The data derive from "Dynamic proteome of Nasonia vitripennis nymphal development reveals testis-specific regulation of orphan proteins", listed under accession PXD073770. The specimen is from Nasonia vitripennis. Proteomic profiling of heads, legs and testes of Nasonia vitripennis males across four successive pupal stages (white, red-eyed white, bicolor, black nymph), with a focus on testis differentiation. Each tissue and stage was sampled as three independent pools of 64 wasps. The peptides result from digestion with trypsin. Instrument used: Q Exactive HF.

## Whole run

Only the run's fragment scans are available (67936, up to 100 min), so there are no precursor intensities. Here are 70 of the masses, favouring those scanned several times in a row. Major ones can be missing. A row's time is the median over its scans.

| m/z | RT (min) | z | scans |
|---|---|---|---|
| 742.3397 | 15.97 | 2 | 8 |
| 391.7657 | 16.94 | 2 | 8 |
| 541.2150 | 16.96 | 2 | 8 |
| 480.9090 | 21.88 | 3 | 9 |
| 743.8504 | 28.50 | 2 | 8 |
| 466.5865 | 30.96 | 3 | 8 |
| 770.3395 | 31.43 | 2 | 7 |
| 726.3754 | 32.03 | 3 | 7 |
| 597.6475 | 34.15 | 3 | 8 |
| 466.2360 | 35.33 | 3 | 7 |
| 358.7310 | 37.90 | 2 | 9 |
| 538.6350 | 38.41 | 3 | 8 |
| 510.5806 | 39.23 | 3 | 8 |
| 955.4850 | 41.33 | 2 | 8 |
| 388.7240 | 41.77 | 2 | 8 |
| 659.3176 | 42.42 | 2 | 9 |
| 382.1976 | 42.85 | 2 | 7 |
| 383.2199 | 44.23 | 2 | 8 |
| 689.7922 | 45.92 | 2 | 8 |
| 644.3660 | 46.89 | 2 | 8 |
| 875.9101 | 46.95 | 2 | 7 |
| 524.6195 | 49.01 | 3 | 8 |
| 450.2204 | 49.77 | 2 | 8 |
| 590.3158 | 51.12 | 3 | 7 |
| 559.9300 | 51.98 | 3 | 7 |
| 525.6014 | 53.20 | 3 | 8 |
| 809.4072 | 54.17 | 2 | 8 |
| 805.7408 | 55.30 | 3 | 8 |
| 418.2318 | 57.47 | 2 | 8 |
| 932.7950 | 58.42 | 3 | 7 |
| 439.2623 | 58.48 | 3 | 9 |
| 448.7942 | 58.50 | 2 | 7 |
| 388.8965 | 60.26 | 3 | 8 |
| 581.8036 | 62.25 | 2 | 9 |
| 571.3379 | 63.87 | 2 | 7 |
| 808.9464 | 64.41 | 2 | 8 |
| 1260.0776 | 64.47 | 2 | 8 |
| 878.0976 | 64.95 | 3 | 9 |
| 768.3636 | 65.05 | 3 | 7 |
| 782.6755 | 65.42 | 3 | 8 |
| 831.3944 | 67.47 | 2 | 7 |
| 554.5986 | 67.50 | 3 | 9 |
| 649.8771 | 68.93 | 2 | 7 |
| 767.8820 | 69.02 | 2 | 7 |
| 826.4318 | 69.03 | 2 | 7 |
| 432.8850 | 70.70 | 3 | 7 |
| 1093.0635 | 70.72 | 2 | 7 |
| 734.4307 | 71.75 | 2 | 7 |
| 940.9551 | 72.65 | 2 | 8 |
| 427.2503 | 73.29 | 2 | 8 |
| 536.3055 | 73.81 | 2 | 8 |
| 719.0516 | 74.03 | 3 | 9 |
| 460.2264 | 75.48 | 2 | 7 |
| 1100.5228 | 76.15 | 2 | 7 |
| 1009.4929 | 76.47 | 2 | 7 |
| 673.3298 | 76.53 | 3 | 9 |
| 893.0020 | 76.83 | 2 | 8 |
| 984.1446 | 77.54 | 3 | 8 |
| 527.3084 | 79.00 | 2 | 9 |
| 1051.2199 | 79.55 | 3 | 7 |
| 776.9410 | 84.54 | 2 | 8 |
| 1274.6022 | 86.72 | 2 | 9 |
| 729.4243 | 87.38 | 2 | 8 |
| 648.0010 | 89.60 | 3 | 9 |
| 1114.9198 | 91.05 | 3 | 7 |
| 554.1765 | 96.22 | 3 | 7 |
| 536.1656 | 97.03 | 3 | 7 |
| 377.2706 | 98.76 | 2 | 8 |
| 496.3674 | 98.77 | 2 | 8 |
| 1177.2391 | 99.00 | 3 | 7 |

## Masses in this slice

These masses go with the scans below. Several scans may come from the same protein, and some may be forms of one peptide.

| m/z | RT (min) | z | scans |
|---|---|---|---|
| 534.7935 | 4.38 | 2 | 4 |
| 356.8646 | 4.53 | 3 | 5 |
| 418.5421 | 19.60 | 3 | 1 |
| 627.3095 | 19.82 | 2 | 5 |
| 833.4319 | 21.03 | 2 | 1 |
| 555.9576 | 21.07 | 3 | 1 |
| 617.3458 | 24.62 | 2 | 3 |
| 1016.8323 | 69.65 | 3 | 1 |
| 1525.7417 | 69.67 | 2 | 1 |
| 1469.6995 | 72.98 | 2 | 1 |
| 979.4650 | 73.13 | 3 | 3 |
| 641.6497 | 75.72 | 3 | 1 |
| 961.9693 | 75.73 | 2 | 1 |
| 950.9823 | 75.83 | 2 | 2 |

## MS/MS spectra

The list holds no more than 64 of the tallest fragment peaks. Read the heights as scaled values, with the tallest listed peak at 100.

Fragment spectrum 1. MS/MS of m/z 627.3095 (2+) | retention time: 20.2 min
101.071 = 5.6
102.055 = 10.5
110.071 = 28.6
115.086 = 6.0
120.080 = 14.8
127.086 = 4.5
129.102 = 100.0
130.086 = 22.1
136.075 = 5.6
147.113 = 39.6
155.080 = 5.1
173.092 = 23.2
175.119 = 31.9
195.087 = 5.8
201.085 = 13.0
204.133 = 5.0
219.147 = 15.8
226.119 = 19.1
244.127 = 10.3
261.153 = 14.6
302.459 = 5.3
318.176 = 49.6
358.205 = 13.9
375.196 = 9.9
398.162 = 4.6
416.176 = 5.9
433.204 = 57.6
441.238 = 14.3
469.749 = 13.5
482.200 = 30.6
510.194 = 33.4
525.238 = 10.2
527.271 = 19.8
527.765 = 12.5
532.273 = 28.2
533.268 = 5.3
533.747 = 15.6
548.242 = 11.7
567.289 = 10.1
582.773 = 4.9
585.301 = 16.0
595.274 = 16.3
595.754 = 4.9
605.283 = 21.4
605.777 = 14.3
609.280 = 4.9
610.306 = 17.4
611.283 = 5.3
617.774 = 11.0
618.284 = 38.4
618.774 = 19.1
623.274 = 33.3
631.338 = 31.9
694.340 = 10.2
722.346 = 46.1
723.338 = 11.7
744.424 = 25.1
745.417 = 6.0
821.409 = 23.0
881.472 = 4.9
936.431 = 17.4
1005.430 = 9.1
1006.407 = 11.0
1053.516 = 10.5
Top candidate: AEDGHLVVN[Deamidated]GNK
Assignment confidence: very strong, 99%
From: Glyceraldehyde-3-phosphate dehydrogenase (100118170, A0A7M7QU19)
Ion assignments: 102.06 (immonium E); 110.07 (immonium H); 129.10 (y1-H2O); 130.09 (y1-NH3); 147.11 (y1); 173.09 (a2); 195.09 (int GH); 201.09 (b2); 244.13 (y2-NH3); 261.15 (y2); 318.18 (y3); 416.18 (y4-NH3); 433.20 (y4); 441.24 (y8^2); 469.75 (y9^2); 482.20 (a5); 510.19 (b5); 527.27 (y10^2); 532.27 (y5); 582.77 (y11-H2O^2); 623.27 (b6); 631.34 (y6); 722.35 (b7); 744.42 (y7); 821.41 (b8); 881.47 (y8); 936.43 (b9); 1053.52 (y10)

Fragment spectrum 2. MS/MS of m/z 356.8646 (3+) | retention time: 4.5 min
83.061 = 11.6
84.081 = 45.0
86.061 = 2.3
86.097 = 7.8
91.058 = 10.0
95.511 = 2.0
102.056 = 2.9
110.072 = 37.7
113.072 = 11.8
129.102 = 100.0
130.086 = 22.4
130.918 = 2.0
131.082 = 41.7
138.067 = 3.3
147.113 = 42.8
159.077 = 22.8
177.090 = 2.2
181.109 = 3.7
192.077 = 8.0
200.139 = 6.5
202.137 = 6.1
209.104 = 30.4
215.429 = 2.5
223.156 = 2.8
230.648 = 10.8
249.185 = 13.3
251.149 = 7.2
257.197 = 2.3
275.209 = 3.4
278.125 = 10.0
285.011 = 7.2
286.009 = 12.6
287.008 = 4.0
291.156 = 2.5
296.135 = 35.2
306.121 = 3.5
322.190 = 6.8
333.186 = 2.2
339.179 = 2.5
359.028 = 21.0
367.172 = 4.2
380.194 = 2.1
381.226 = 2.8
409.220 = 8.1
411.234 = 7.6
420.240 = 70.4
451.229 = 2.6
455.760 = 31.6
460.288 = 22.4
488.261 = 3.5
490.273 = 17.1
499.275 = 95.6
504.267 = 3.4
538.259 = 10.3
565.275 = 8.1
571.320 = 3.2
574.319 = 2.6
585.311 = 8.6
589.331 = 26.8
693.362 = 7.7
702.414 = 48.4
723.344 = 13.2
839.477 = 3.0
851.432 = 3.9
Top candidate: ASAHLEGGAKK
Assignment confidence: very strong, 99%
From: Glyceraldehyde-3-phosphate dehydrogenase (100118170, A0A7M7QU19)
Ion assignments: 84.08 (immonium K-NH3); 86.10 (immonium L/I); 102.06 (immonium E); 110.07 (immonium H); 129.10 (y1-H2O); 130.09 (y1-NH3); 131.08 (a2); 147.11 (y1); 159.08 (b2); 181.11 (int AH-CO); 200.14 (int AK); 202.14 (y4^2); 209.10 (int AH); 223.16 (int HL-CO); 230.65 (y5^2); 251.15 (int HL); 257.20 (y2-H2O); 275.21 (y2); 278.13 (int SAH-H2O); 296.14 (int SAH); 322.19 (int AHL); 333.19 (y10^3); 339.18 (a4); 367.17 (b4); 380.19 (int HLE); 409.22 (int SAHL); 411.23 (y8-H2O^2); 420.24 (y8^2); 451.23 (int AHLE); 455.76 (y9^2); 460.29 (y5); 490.27 (y10-H2O^2); 499.28 (y10^2); 571.32 (y6-H2O); 589.33 (y6); 702.41 (y7); 723.34 (b8); 839.48 (y8)

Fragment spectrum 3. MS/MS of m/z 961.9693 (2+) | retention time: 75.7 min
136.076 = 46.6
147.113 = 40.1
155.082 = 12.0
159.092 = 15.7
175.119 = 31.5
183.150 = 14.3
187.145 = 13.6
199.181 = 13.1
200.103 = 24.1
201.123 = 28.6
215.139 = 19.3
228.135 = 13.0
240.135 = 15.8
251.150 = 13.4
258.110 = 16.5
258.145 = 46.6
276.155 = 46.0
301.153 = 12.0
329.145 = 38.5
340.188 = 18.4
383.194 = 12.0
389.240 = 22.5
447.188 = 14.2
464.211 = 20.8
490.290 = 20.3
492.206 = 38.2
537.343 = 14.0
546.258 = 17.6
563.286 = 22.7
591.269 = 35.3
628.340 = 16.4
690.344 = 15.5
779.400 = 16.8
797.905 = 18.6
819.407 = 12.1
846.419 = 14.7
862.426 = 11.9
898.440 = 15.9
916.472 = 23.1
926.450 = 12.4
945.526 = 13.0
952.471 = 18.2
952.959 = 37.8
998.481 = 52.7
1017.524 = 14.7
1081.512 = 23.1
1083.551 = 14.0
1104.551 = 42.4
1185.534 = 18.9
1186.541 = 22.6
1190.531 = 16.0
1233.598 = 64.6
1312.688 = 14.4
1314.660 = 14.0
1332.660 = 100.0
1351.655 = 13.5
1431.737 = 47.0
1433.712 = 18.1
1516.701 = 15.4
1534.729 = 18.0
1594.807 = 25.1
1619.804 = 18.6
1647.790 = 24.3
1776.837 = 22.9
Top candidate: not identified

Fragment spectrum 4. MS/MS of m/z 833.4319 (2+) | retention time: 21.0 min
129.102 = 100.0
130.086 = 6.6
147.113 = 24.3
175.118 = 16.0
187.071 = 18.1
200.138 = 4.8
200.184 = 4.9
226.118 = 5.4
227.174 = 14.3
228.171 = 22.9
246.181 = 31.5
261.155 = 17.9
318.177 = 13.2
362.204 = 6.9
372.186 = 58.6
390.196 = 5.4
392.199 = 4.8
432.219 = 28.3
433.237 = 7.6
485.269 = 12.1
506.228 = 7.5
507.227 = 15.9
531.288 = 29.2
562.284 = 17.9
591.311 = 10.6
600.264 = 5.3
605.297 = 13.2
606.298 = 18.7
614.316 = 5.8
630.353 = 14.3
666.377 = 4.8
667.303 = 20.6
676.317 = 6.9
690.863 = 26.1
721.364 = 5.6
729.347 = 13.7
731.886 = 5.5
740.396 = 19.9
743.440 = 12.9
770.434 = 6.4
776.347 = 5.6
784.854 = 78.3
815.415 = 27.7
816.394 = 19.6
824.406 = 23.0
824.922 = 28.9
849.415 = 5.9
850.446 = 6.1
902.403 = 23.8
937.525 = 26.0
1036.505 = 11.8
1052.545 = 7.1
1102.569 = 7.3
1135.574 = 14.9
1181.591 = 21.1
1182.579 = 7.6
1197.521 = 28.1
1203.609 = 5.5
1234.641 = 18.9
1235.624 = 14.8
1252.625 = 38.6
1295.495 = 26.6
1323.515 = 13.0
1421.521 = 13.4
Against scan 1, the neutral mass is about 412.24 Da heavier. The peaks in common include scan 1's y1, y2 and y3.
Top candidate: GEVKAEDGHLVVNGNK
Assignment confidence: very strong, 99%
From: Glyceraldehyde-3-phosphate dehydrogenase (100118170, A0A7M7QU19)
Ion assignments: 129.10 (y1-H2O); 130.09 (y1-NH3); 147.11 (y1); 187.07 (b2); 261.16 (y2); 318.18 (y3); 432.22 (y4); 485.27 (b5); 531.29 (y5); 614.32 (b6); 630.35 (y6); 690.86 (y13^2); 729.35 (b7); 731.89 (y14-NH3^2); 740.40 (y14^2); 743.44 (y7); 824.92 (prec-NH3^2); 937.53 (y9); 1036.51 (b10); 1052.55 (y10); 1135.57 (b11); 1181.59 (y11); 1234.64 (b12); 1252.63 (y12)

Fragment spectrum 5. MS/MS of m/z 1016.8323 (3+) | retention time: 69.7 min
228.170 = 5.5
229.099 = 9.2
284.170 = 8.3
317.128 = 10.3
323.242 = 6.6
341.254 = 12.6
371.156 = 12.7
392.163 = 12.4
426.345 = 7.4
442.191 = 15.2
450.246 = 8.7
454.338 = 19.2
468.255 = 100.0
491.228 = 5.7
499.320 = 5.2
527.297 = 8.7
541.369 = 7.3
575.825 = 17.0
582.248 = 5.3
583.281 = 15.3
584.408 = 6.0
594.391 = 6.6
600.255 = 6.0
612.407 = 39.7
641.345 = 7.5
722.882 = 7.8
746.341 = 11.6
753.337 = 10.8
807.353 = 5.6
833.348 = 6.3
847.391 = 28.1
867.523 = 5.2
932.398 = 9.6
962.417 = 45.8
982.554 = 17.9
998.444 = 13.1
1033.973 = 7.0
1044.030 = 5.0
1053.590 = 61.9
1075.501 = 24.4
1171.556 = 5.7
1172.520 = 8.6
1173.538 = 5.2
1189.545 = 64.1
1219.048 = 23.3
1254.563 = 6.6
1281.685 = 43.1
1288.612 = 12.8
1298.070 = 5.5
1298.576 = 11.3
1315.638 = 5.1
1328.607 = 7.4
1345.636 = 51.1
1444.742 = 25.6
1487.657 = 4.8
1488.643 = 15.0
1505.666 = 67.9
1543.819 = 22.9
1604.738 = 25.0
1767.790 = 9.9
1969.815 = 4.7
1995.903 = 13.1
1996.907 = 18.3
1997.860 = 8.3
Top candidate: KVIISAPSADAPMYVC[Carbamidomethyl]GVNLDTYDPSHK
Assignment confidence: very strong, 99%
From: Glyceraldehyde-3-phosphate dehydrogenase (100118170, A0A7M7QU19)
Ion assignments: 228.17 (b2); 229.10 (int PM); 284.17 (y2); 317.13 (int VC[Carbamidomethyl]G); 323.24 (b3-H2O); 341.25 (b3); 371.16 (int PSAD); 392.16 (int PMY); 426.35 (a4); 442.19 (int PSADA); 450.25 (y4-H2O); 454.34 (b4); 468.26 (y4); 491.23 (int PMYV); 527.30 (b11^2); 541.37 (b5); 575.83 (b12^2); 583.28 (y5); 584.41 (a6); 594.39 (b6-H2O); 612.41 (b6); 641.35 (b13^2); 722.88 (b14^2); 746.34 (y6); 753.34 (y13^2); 847.39 (y7); 867.52 (b9); 962.42 (y8); 982.55 (b10); 998.44 (y17^2); 1033.97 (y18^2); 1044.03 (b20^2); 1053.59 (b11); 1075.50 (y9); 1172.52 (y10-NH3); 1189.55 (y10); 1219.05 (y22^2); 1254.56 (y23^2); 1281.69 (b13); 1288.61 (y11); 1298.07 (y24^2); 1298.58 (y24^2 M+1); 1328.61 (y12-NH3); 1345.64 (y12); 1444.74 (b14); 1487.66 (y13-H2O); 1488.64 (y13-NH3); 1505.67 (y13); 1543.82 (b15); 1604.74 (y14); 1767.79 (y15); 1995.90 (y17); 1996.91 (y17 M+1)

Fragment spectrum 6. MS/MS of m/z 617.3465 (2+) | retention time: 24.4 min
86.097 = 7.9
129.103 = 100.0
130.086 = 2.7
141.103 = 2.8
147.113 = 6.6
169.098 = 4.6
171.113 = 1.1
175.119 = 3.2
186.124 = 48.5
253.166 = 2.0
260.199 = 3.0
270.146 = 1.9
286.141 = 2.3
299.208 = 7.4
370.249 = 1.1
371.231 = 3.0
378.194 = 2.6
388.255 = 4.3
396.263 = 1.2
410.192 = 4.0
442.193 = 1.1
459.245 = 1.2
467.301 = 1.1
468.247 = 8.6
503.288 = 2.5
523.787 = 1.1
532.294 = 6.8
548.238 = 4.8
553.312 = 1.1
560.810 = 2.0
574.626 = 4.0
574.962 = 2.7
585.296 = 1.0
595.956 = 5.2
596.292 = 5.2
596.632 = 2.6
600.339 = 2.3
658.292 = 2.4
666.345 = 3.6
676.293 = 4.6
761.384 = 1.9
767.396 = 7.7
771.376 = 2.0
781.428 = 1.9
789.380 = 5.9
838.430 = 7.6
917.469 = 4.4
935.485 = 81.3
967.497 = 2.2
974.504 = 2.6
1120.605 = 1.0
Top candidate: LGKPATYDQIK
Assignment confidence: very strong, 99%
From: Glyceraldehyde-3-phosphate dehydrogenase (100118170, A0A7M7QU19)
Ion assignments: 86.10 (immonium L/I); 129.10 (y1-H2O); 130.09 (y1-NH3); 141.10 (int PA-CO); 147.11 (y1); 169.10 (int PA); 171.11 (b2); 186.12 (int GK); 260.20 (y2); 270.15 (int PAT); 299.21 (b3); 370.25 (y3-H2O); 371.23 (y3-NH3); 388.26 (y3); 396.26 (b4); 459.25 (y8-H2O^2); 467.30 (b5); 468.25 (y8^2); 503.29 (y4); 523.79 (y9-NH3^2); 532.29 (y9^2); 548.24 (int PATYD); 560.81 (y10^2); 666.35 (y5); 676.29 (int PATYDQ); 767.40 (y6); 838.43 (y7); 917.47 (y8-H2O); 935.49 (y8); 974.50 (b9); 1120.61 (y10)

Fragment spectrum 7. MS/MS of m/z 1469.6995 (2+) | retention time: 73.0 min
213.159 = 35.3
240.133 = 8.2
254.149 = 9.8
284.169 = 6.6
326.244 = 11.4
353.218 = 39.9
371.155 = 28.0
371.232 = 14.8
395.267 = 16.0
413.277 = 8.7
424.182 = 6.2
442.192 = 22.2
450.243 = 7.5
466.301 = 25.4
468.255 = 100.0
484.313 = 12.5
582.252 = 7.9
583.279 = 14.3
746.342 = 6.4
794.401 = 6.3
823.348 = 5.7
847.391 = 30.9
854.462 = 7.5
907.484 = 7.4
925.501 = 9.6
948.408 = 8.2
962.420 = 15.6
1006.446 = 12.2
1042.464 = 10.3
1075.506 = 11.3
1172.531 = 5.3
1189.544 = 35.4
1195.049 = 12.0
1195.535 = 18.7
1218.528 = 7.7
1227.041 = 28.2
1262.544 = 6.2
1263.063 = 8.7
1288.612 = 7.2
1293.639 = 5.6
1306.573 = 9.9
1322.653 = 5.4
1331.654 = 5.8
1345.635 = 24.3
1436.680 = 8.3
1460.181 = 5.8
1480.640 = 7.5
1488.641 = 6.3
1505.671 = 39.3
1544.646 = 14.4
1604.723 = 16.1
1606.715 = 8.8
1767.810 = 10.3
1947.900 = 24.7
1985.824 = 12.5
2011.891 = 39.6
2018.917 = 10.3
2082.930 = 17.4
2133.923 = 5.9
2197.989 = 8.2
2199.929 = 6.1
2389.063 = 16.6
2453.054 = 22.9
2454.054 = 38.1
Top candidate: VIISAPSADAPM[Oxidation]YVC[Carbamidomethyl]GVNLDTYDPSHK as its M+2 isotope
Assignment confidence: strong, 95%
From: Glyceraldehyde-3-phosphate dehydrogenase (100118170, A0A7M7QU19)
Ion assignments: 213.16 (b2); 284.17 (y2); 326.24 (b3); 371.16 (int PSAD); 395.27 (b4-H2O); 413.28 (b4); 442.19 (int PSADA); 450.24 (y4-H2O); 466.30 (b5-H2O); 468.26 (y4); 484.31 (b5); 583.28 (y5); 746.34 (y6); 847.39 (y7); 854.46 (b9); 907.48 (b10-H2O); 925.50 (b10); 962.42 (y8); 1006.45 (y17^2); 1075.51 (y9); 1172.53 (y10-NH3); 1189.54 (y10); 1218.53 (y22-NH3^2); 1227.04 (y22^2); 1262.54 (y23^2); 1288.61 (y11); 1345.64 (y12); 1460.18 (prec-NH3^2); 1488.64 (y13-NH3); 1505.67 (y13); 1604.72 (y14); 1767.81 (y15); 1947.90 (y17-CH4SO); 2011.89 (y17); 2018.92 (y18-CH4SO); 2082.93 (y18); 2389.06 (y22-CH4SO); 2453.05 (y22); 2454.05 (y22 M+1)

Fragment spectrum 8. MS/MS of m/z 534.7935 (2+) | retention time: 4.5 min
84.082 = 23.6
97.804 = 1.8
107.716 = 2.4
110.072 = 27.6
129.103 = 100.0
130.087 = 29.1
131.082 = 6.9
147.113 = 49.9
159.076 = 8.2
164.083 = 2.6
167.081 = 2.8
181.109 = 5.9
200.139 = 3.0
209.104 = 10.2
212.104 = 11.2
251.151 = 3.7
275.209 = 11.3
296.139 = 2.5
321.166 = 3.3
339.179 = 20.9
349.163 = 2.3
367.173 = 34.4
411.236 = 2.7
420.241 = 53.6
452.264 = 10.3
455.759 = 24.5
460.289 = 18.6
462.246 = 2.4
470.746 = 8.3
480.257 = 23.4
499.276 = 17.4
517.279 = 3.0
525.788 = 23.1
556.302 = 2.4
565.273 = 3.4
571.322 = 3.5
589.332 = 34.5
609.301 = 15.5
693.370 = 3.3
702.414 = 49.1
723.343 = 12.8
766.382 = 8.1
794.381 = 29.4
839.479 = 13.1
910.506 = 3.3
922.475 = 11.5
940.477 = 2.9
The same neutral mass as scan 2, in a different charge state and at about the same time. Recurring here: that scan's y2, y5, y6, y7, y8, y8^2, y9^2 and y10^2.
Top candidate: ASAHLEGGAKK
Assignment confidence: very strong, 99%
From: Glyceraldehyde-3-phosphate dehydrogenase (100118170, A0A7M7QU19)
Ion assignments: 84.08 (immonium K-NH3); 110.07 (immonium H); 129.10 (y1-H2O); 130.09 (y1-NH3); 131.08 (a2); 147.11 (y1); 159.08 (b2); 181.11 (int AH-CO); 200.14 (int AK); 209.10 (int AH); 212.10 (b3-H2O); 251.15 (int HL); 275.21 (y2); 296.14 (int SAH); 339.18 (a4); 349.16 (b4-H2O); 367.17 (b4); 411.24 (y8-H2O^2); 420.24 (y8^2); 452.26 (a5); 455.76 (y9^2); 460.29 (y5); 462.25 (b5-H2O); 480.26 (b5); 499.28 (y10^2); 525.79 (prec-H2O^2); 571.32 (y6-H2O); 589.33 (y6); 609.30 (b6); 702.41 (y7); 723.34 (b8); 766.38 (a9); 794.38 (b9); 839.48 (y8); 910.51 (y9); 922.48 (b10)

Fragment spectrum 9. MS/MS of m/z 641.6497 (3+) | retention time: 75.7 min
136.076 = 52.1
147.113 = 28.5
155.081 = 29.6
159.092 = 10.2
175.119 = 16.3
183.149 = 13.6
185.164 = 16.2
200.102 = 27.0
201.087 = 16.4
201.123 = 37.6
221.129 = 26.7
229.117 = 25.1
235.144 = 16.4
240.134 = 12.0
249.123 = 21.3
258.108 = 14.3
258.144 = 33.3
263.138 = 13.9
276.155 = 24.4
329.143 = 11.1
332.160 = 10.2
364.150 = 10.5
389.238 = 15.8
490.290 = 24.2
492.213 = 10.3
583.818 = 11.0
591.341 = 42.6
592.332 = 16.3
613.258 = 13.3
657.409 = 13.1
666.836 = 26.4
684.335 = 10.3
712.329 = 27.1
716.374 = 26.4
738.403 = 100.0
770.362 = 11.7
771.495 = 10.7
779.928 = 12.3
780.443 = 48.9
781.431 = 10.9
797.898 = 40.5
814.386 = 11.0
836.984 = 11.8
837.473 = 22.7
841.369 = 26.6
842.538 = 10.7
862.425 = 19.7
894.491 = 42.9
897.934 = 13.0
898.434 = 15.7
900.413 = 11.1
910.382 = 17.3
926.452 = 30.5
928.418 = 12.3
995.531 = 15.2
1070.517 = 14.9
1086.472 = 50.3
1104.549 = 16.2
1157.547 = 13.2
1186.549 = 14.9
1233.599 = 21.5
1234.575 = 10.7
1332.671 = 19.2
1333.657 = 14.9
Top candidate: AGAEYVVESTGVFTTIEK with a sodium ion in place of a proton (+21.982 Da) (unlocalised)
Assignment confidence: strong, 90%
From: Glyceraldehyde-3-phosphate dehydrogenase (100118170, A0A7M7QU19)
Ion assignments: 136.08 (immonium Y); 147.11 (y1); 200.10 (b3); 201.09 (int AE); 221.13 (int FT-CO); 235.14 (int YV-CO); 249.12 (int FT); 258.11 (int GAE); 258.14 (y2-H2O); 263.14 (int YV); 276.16 (y2); 329.14 (b4); 364.15 (int AEY); 389.24 (y3); 490.29 (y4); 492.21 (b5); 591.34 (y5); 666.84 (y12^2); 716.37 (y13^2); 738.40 (y6); 797.90 (y14^2); 837.47 (y7); 841.37 (b8); 862.43 (y15^2); 894.49 (y8); 897.93 (y16^2); 898.43 (y16^2 M+1); 900.41 (a9); 910.38 (b9-H2O); 926.45 (y17^2); 928.42 (b9); 995.53 (y9); 1086.47 (b11); 1233.60 (y11); 1332.67 (y12)

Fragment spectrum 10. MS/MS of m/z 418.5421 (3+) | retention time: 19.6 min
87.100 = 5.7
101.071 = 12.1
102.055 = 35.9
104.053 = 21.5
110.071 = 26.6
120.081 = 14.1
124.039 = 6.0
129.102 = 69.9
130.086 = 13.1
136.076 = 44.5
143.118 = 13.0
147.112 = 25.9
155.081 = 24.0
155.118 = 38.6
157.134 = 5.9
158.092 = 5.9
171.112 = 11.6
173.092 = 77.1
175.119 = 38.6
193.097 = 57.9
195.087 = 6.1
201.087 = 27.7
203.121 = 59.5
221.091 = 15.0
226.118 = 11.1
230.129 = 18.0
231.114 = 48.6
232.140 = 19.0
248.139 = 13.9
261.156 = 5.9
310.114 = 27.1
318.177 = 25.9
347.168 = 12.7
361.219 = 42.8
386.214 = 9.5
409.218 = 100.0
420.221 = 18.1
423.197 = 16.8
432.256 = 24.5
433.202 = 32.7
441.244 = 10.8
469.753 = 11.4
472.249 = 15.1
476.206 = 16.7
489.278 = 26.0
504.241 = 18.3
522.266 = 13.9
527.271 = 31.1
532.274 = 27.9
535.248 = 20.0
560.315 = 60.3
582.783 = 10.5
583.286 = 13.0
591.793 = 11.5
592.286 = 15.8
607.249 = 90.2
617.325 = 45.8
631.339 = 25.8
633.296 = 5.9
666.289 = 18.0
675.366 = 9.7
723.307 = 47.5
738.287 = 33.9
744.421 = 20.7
The same neutral mass as scan 1, in a different charge state. Shared peaks include scan 1's y3, y4, y5, y6, y7, y8^2, y9^2 and y10^2.
Top candidate: AEDGHLVVN[Deamidated]GNK
Assignment confidence: very strong, 99%
From: Glyceraldehyde-3-phosphate dehydrogenase (100118170, A0A7M7QU19)
Ion assignments: 102.06 (immonium E); 110.07 (immonium H); 129.10 (y1-H2O); 130.09 (y1-NH3); 147.11 (y1); 173.09 (a2); 201.09 (b2); 261.16 (y2); 310.11 (int DGH); 318.18 (y3); 423.20 (int DGHL); 433.20 (y4); 441.24 (y8^2); 469.75 (y9^2); 527.27 (y10^2); 532.27 (y5); 582.78 (y11-H2O^2); 583.29 (y11-NH3^2); 591.79 (y11^2); 631.34 (y6); 744.42 (y7)

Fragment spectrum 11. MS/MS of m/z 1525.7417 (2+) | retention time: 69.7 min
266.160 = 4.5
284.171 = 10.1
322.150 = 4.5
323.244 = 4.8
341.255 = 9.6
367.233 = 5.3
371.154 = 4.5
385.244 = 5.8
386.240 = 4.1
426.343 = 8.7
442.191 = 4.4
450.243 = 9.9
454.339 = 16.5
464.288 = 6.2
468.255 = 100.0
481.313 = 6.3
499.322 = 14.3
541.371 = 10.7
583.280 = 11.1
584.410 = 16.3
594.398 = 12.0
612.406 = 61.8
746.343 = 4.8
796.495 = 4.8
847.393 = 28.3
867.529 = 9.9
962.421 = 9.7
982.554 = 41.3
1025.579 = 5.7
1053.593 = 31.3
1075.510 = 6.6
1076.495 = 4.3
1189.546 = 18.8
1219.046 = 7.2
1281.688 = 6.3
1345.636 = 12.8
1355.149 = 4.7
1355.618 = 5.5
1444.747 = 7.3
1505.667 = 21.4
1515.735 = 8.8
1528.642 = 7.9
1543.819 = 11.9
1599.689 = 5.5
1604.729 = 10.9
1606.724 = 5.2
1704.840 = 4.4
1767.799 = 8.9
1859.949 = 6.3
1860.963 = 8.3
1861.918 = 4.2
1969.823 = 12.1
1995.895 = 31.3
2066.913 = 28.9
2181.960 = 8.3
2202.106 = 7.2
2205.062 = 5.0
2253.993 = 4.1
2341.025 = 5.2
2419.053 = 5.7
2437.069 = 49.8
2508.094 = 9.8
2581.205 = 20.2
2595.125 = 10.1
Top candidate: KVIISAPSADAPMYVC[Carbamidomethyl]GVNLDTYDPSHK as its M+2 isotope
Assignment confidence: very strong, 99%
From: Glyceraldehyde-3-phosphate dehydrogenase (100118170, A0A7M7QU19)
Ion assignments: 266.16 (y2-H2O); 284.17 (y2); 322.15 (int PSH); 323.24 (b3-H2O); 341.26 (b3); 371.15 (int PSAD); 385.24 (int IISA); 426.34 (a4); 442.19 (int PSADA); 450.24 (y4-H2O); 454.34 (b4); 468.26 (y4); 541.37 (b5); 583.28 (y5); 584.41 (a6); 594.40 (b6-H2O); 612.41 (b6); 746.34 (y6); 796.50 (b8); 847.39 (y7); 867.53 (b9); 962.42 (y8); 982.55 (b10); 1053.59 (b11); 1075.51 (y9); 1189.55 (y10); 1219.05 (y22^2); 1281.69 (b13); 1345.64 (y12); 1444.75 (b14); 1505.67 (y13); 1515.74 (prec-H2O^2); 1543.82 (b15); 1604.73 (y14); 1767.80 (y15); 1859.95 (b18); 1860.96 (b18 M+1); 1995.90 (y17); 2066.91 (y18); 2181.96 (y19); 2202.11 (b21); 2419.05 (y22-H2O); 2437.07 (y22); 2508.09 (y23); 2581.21 (b24); 2595.13 (y24)

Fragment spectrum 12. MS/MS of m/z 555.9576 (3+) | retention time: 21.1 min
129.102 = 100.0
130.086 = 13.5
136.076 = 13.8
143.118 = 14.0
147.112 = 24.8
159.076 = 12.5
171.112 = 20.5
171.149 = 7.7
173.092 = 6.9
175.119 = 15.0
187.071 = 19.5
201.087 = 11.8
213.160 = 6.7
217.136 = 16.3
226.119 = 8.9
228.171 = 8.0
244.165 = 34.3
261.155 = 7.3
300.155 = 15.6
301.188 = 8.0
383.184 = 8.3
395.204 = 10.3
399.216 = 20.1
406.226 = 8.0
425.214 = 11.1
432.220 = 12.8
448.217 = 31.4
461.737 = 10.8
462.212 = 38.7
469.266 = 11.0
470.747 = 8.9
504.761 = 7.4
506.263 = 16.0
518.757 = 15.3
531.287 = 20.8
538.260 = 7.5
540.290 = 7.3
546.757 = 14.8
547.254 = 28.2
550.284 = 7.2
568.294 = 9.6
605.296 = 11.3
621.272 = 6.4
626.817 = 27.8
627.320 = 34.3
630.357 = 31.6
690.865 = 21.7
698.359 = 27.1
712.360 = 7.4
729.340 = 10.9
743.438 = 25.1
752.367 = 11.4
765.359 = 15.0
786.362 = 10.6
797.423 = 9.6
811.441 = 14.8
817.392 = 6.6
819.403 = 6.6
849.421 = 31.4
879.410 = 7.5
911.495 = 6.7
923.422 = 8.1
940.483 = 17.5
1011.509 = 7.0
Same neutral mass as scan 4, at another charge and at about the same time. The peaks in common include that scan's b7, y1, y2, y4, y5, y6, y7 and y13^2.
Top candidate: GEVKAEDGHLVVNGNK
Assignment confidence: very strong, 99%
From: Glyceraldehyde-3-phosphate dehydrogenase (100118170, A0A7M7QU19)
Ion assignments: 129.10 (y1-H2O); 130.09 (y1-NH3); 147.11 (y1); 159.08 (a2); 187.07 (b2); 261.16 (y2); 432.22 (y4); 462.21 (b9^2); 469.27 (y9^2); 518.76 (b10^2); 531.29 (y5); 550.28 (prec-NH3^3); 568.29 (b11^2); 626.82 (y12^2); 627.32 (y12^2 M+1); 630.36 (y6); 690.87 (y13^2); 729.34 (b7); 743.44 (y7); 786.36 (b8); 923.42 (b9)

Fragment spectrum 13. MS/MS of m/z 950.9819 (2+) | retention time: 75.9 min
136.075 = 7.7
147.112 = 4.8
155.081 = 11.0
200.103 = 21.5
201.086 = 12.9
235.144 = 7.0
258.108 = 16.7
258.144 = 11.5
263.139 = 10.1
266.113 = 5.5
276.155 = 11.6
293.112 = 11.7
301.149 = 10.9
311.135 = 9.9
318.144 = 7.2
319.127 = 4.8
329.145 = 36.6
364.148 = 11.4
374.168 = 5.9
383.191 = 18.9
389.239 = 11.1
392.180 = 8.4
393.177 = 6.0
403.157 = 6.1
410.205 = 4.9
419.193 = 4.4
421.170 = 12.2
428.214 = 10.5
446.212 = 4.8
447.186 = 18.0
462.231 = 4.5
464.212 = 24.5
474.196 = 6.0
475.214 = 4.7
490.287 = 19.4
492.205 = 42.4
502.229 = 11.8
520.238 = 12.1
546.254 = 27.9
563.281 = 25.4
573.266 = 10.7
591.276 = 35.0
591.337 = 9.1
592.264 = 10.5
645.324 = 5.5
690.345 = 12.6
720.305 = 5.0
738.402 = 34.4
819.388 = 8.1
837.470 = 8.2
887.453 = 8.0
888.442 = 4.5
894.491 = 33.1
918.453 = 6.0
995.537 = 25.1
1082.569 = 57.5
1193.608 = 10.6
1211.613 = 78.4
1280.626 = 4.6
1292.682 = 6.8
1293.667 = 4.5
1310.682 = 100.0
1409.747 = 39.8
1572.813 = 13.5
Against scan 9, this peptide measures about 21.98 Da lighter. Shared peaks include scan 9's y2, y3, y4, y5, y6, y7, y8 and y9. Shifted by that mass: that scan's b8 to 819.39, y11 to 1211.61, y12 to 1310.68.
Top candidate: AGAEYVVESTGVFTTIEK
Assignment confidence: very strong, 99%
From: Glyceraldehyde-3-phosphate dehydrogenase (100118170, A0A7M7QU19)
Ion assignments: 136.08 (immonium Y); 147.11 (y1); 200.10 (b3); 201.09 (int AE); 235.14 (int YV-CO); 258.11 (int GAE); 258.14 (y2-H2O); 263.14 (int YV); 276.16 (y2); 293.11 (int EY); 301.15 (a4); 311.14 (b4-H2O); 329.15 (b4); 364.15 (int AEY); 374.17 (int EYV-H2O); 389.24 (y3); 392.18 (int EYV); 421.17 (int GAEY); 464.21 (a5); 474.20 (b5-H2O); 490.29 (y4); 492.21 (b5); 563.28 (a6); 573.27 (b6-H2O); 591.28 (b6); 591.34 (y5); 690.35 (b7); 738.40 (y6); 819.39 (b8); 837.47 (y7); 894.49 (y8); 995.54 (y9); 1082.57 (y10); 1193.61 (y11-H2O); 1211.61 (y11); 1292.68 (y12-H2O); 1310.68 (y12); 1409.75 (y13); 1572.81 (y14)

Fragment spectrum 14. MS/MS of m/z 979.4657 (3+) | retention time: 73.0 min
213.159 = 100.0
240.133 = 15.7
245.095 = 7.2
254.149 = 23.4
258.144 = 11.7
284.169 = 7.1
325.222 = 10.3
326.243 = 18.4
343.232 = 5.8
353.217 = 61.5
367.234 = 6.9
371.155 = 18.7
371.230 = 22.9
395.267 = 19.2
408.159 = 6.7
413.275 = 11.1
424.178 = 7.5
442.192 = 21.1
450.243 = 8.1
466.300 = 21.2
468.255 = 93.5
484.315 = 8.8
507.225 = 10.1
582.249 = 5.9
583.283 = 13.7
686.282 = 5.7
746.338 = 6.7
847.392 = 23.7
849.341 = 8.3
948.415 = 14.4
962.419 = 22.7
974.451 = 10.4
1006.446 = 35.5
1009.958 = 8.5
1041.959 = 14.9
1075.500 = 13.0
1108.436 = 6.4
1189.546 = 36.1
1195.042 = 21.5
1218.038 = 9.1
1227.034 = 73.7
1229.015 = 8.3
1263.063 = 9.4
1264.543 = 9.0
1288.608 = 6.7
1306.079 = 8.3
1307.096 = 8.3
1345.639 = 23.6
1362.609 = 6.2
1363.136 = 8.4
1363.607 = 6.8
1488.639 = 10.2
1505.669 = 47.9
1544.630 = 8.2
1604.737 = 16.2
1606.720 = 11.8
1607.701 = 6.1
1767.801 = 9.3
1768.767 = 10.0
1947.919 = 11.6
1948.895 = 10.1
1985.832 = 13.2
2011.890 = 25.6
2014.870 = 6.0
Relative to scan 5, the neutral mass is about 112.10 Da lighter. Recurring here: that scan's y8, y9, y10, y11, y12, y13, y14 and y15.
Top candidate: VIISAPSADAPM[Oxidation]YVC[Carbamidomethyl]GVNLDTYDPSHK
Assignment confidence: very strong, 99%
From: Glyceraldehyde-3-phosphate dehydrogenase (100118170, A0A7M7QU19)
Ion assignments: 213.16 (b2); 245.10 (int PM[Oxidation]); 284.17 (y2); 326.24 (b3); 371.16 (int PSAD); 395.27 (b4-H2O); 408.16 (int PM[Oxidation]Y); 413.28 (b4); 442.19 (int PSADA); 450.24 (y4-H2O); 466.30 (b5-H2O); 468.26 (y4); 484.32 (b5); 507.23 (int PM[Oxidation]YV); 583.28 (y5); 746.34 (y6); 847.39 (y7); 962.42 (y8); 974.45 (y17-CH4SO^2); 1006.45 (y17^2); 1041.96 (y18^2); 1075.50 (y9); 1189.55 (y10); 1195.04 (y22-CH4SO^2); 1218.04 (y22-H2O^2); 1227.03 (y22^2); 1288.61 (y11); 1306.08 (y24^2); 1345.64 (y12); 1362.61 (y25^2); 1488.64 (y13-NH3); 1505.67 (y13); 1604.74 (y14); 1767.80 (y15); 2011.89 (y17)

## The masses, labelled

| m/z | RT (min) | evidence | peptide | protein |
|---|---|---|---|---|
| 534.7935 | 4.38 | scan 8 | ASAHLEGGAKK | Glyceraldehyde-3-phosphate dehydrogenase (A0A7M7QU19) |
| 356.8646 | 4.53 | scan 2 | ASAHLEGGAKK | Glyceraldehyde-3-phosphate dehydrogenase (A0A7M7QU19) |
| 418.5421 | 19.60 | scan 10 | AEDGHLVVN[Deamidated]GNK | Glyceraldehyde-3-phosphate dehydrogenase (A0A7M7QU19) |
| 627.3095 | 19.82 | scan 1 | AEDGHLVVN[Deamidated]GNK | Glyceraldehyde-3-phosphate dehydrogenase (A0A7M7QU19) |
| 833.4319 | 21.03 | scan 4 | GEVKAEDGHLVVNGNK | Glyceraldehyde-3-phosphate dehydrogenase (A0A7M7QU19) |
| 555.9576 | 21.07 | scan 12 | GEVKAEDGHLVVNGNK | Glyceraldehyde-3-phosphate dehydrogenase (A0A7M7QU19) |
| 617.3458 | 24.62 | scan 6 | LGKPATYDQIK | Glyceraldehyde-3-phosphate dehydrogenase (A0A7M7QU19) |
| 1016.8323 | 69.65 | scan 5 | KVIISAPSADAPMYVC[Carbamidomethyl]GVNLDTYDPSHK | Glyceraldehyde-3-phosphate dehydrogenase (A0A7M7QU19) |
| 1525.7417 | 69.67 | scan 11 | KVIISAPSADAPMYVC[Carbamidomethyl]GVNLDTYDPSHK as its M+2 isotope | Glyceraldehyde-3-phosphate dehydrogenase (A0A7M7QU19) |
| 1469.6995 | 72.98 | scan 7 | VIISAPSADAPM[Oxidation]YVC[Carbamidomethyl]GVNLDTYDPSHK as its M+2 isotope | Glyceraldehyde-3-phosphate dehydrogenase (A0A7M7QU19) |
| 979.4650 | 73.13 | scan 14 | VIISAPSADAPM[Oxidation]YVC[Carbamidomethyl]GVNLDTYDPSHK | Glyceraldehyde-3-phosphate dehydrogenase (A0A7M7QU19) |
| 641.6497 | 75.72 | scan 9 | AGAEYVVESTGVFTTIEK with a sodium ion in place of a proton (+21.982 Da) (unlocalised) | Glyceraldehyde-3-phosphate dehydrogenase (A0A7M7QU19) |
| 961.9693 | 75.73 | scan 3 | unknown | - |
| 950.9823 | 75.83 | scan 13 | AGAEYVVESTGVFTTIEK | Glyceraldehyde-3-phosphate dehydrogenase (A0A7M7QU19) |

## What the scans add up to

- Scans 1, 2, 4, 5, 6, 7, 8, 9, 10, 11, 12, 13 and 14: 7 peptides of Glyceraldehyde-3-phosphate dehydrogenase (100118170, A0A7M7QU19). These scans cover residues 55-70, 87-142 and 246-256 of its 334 residues.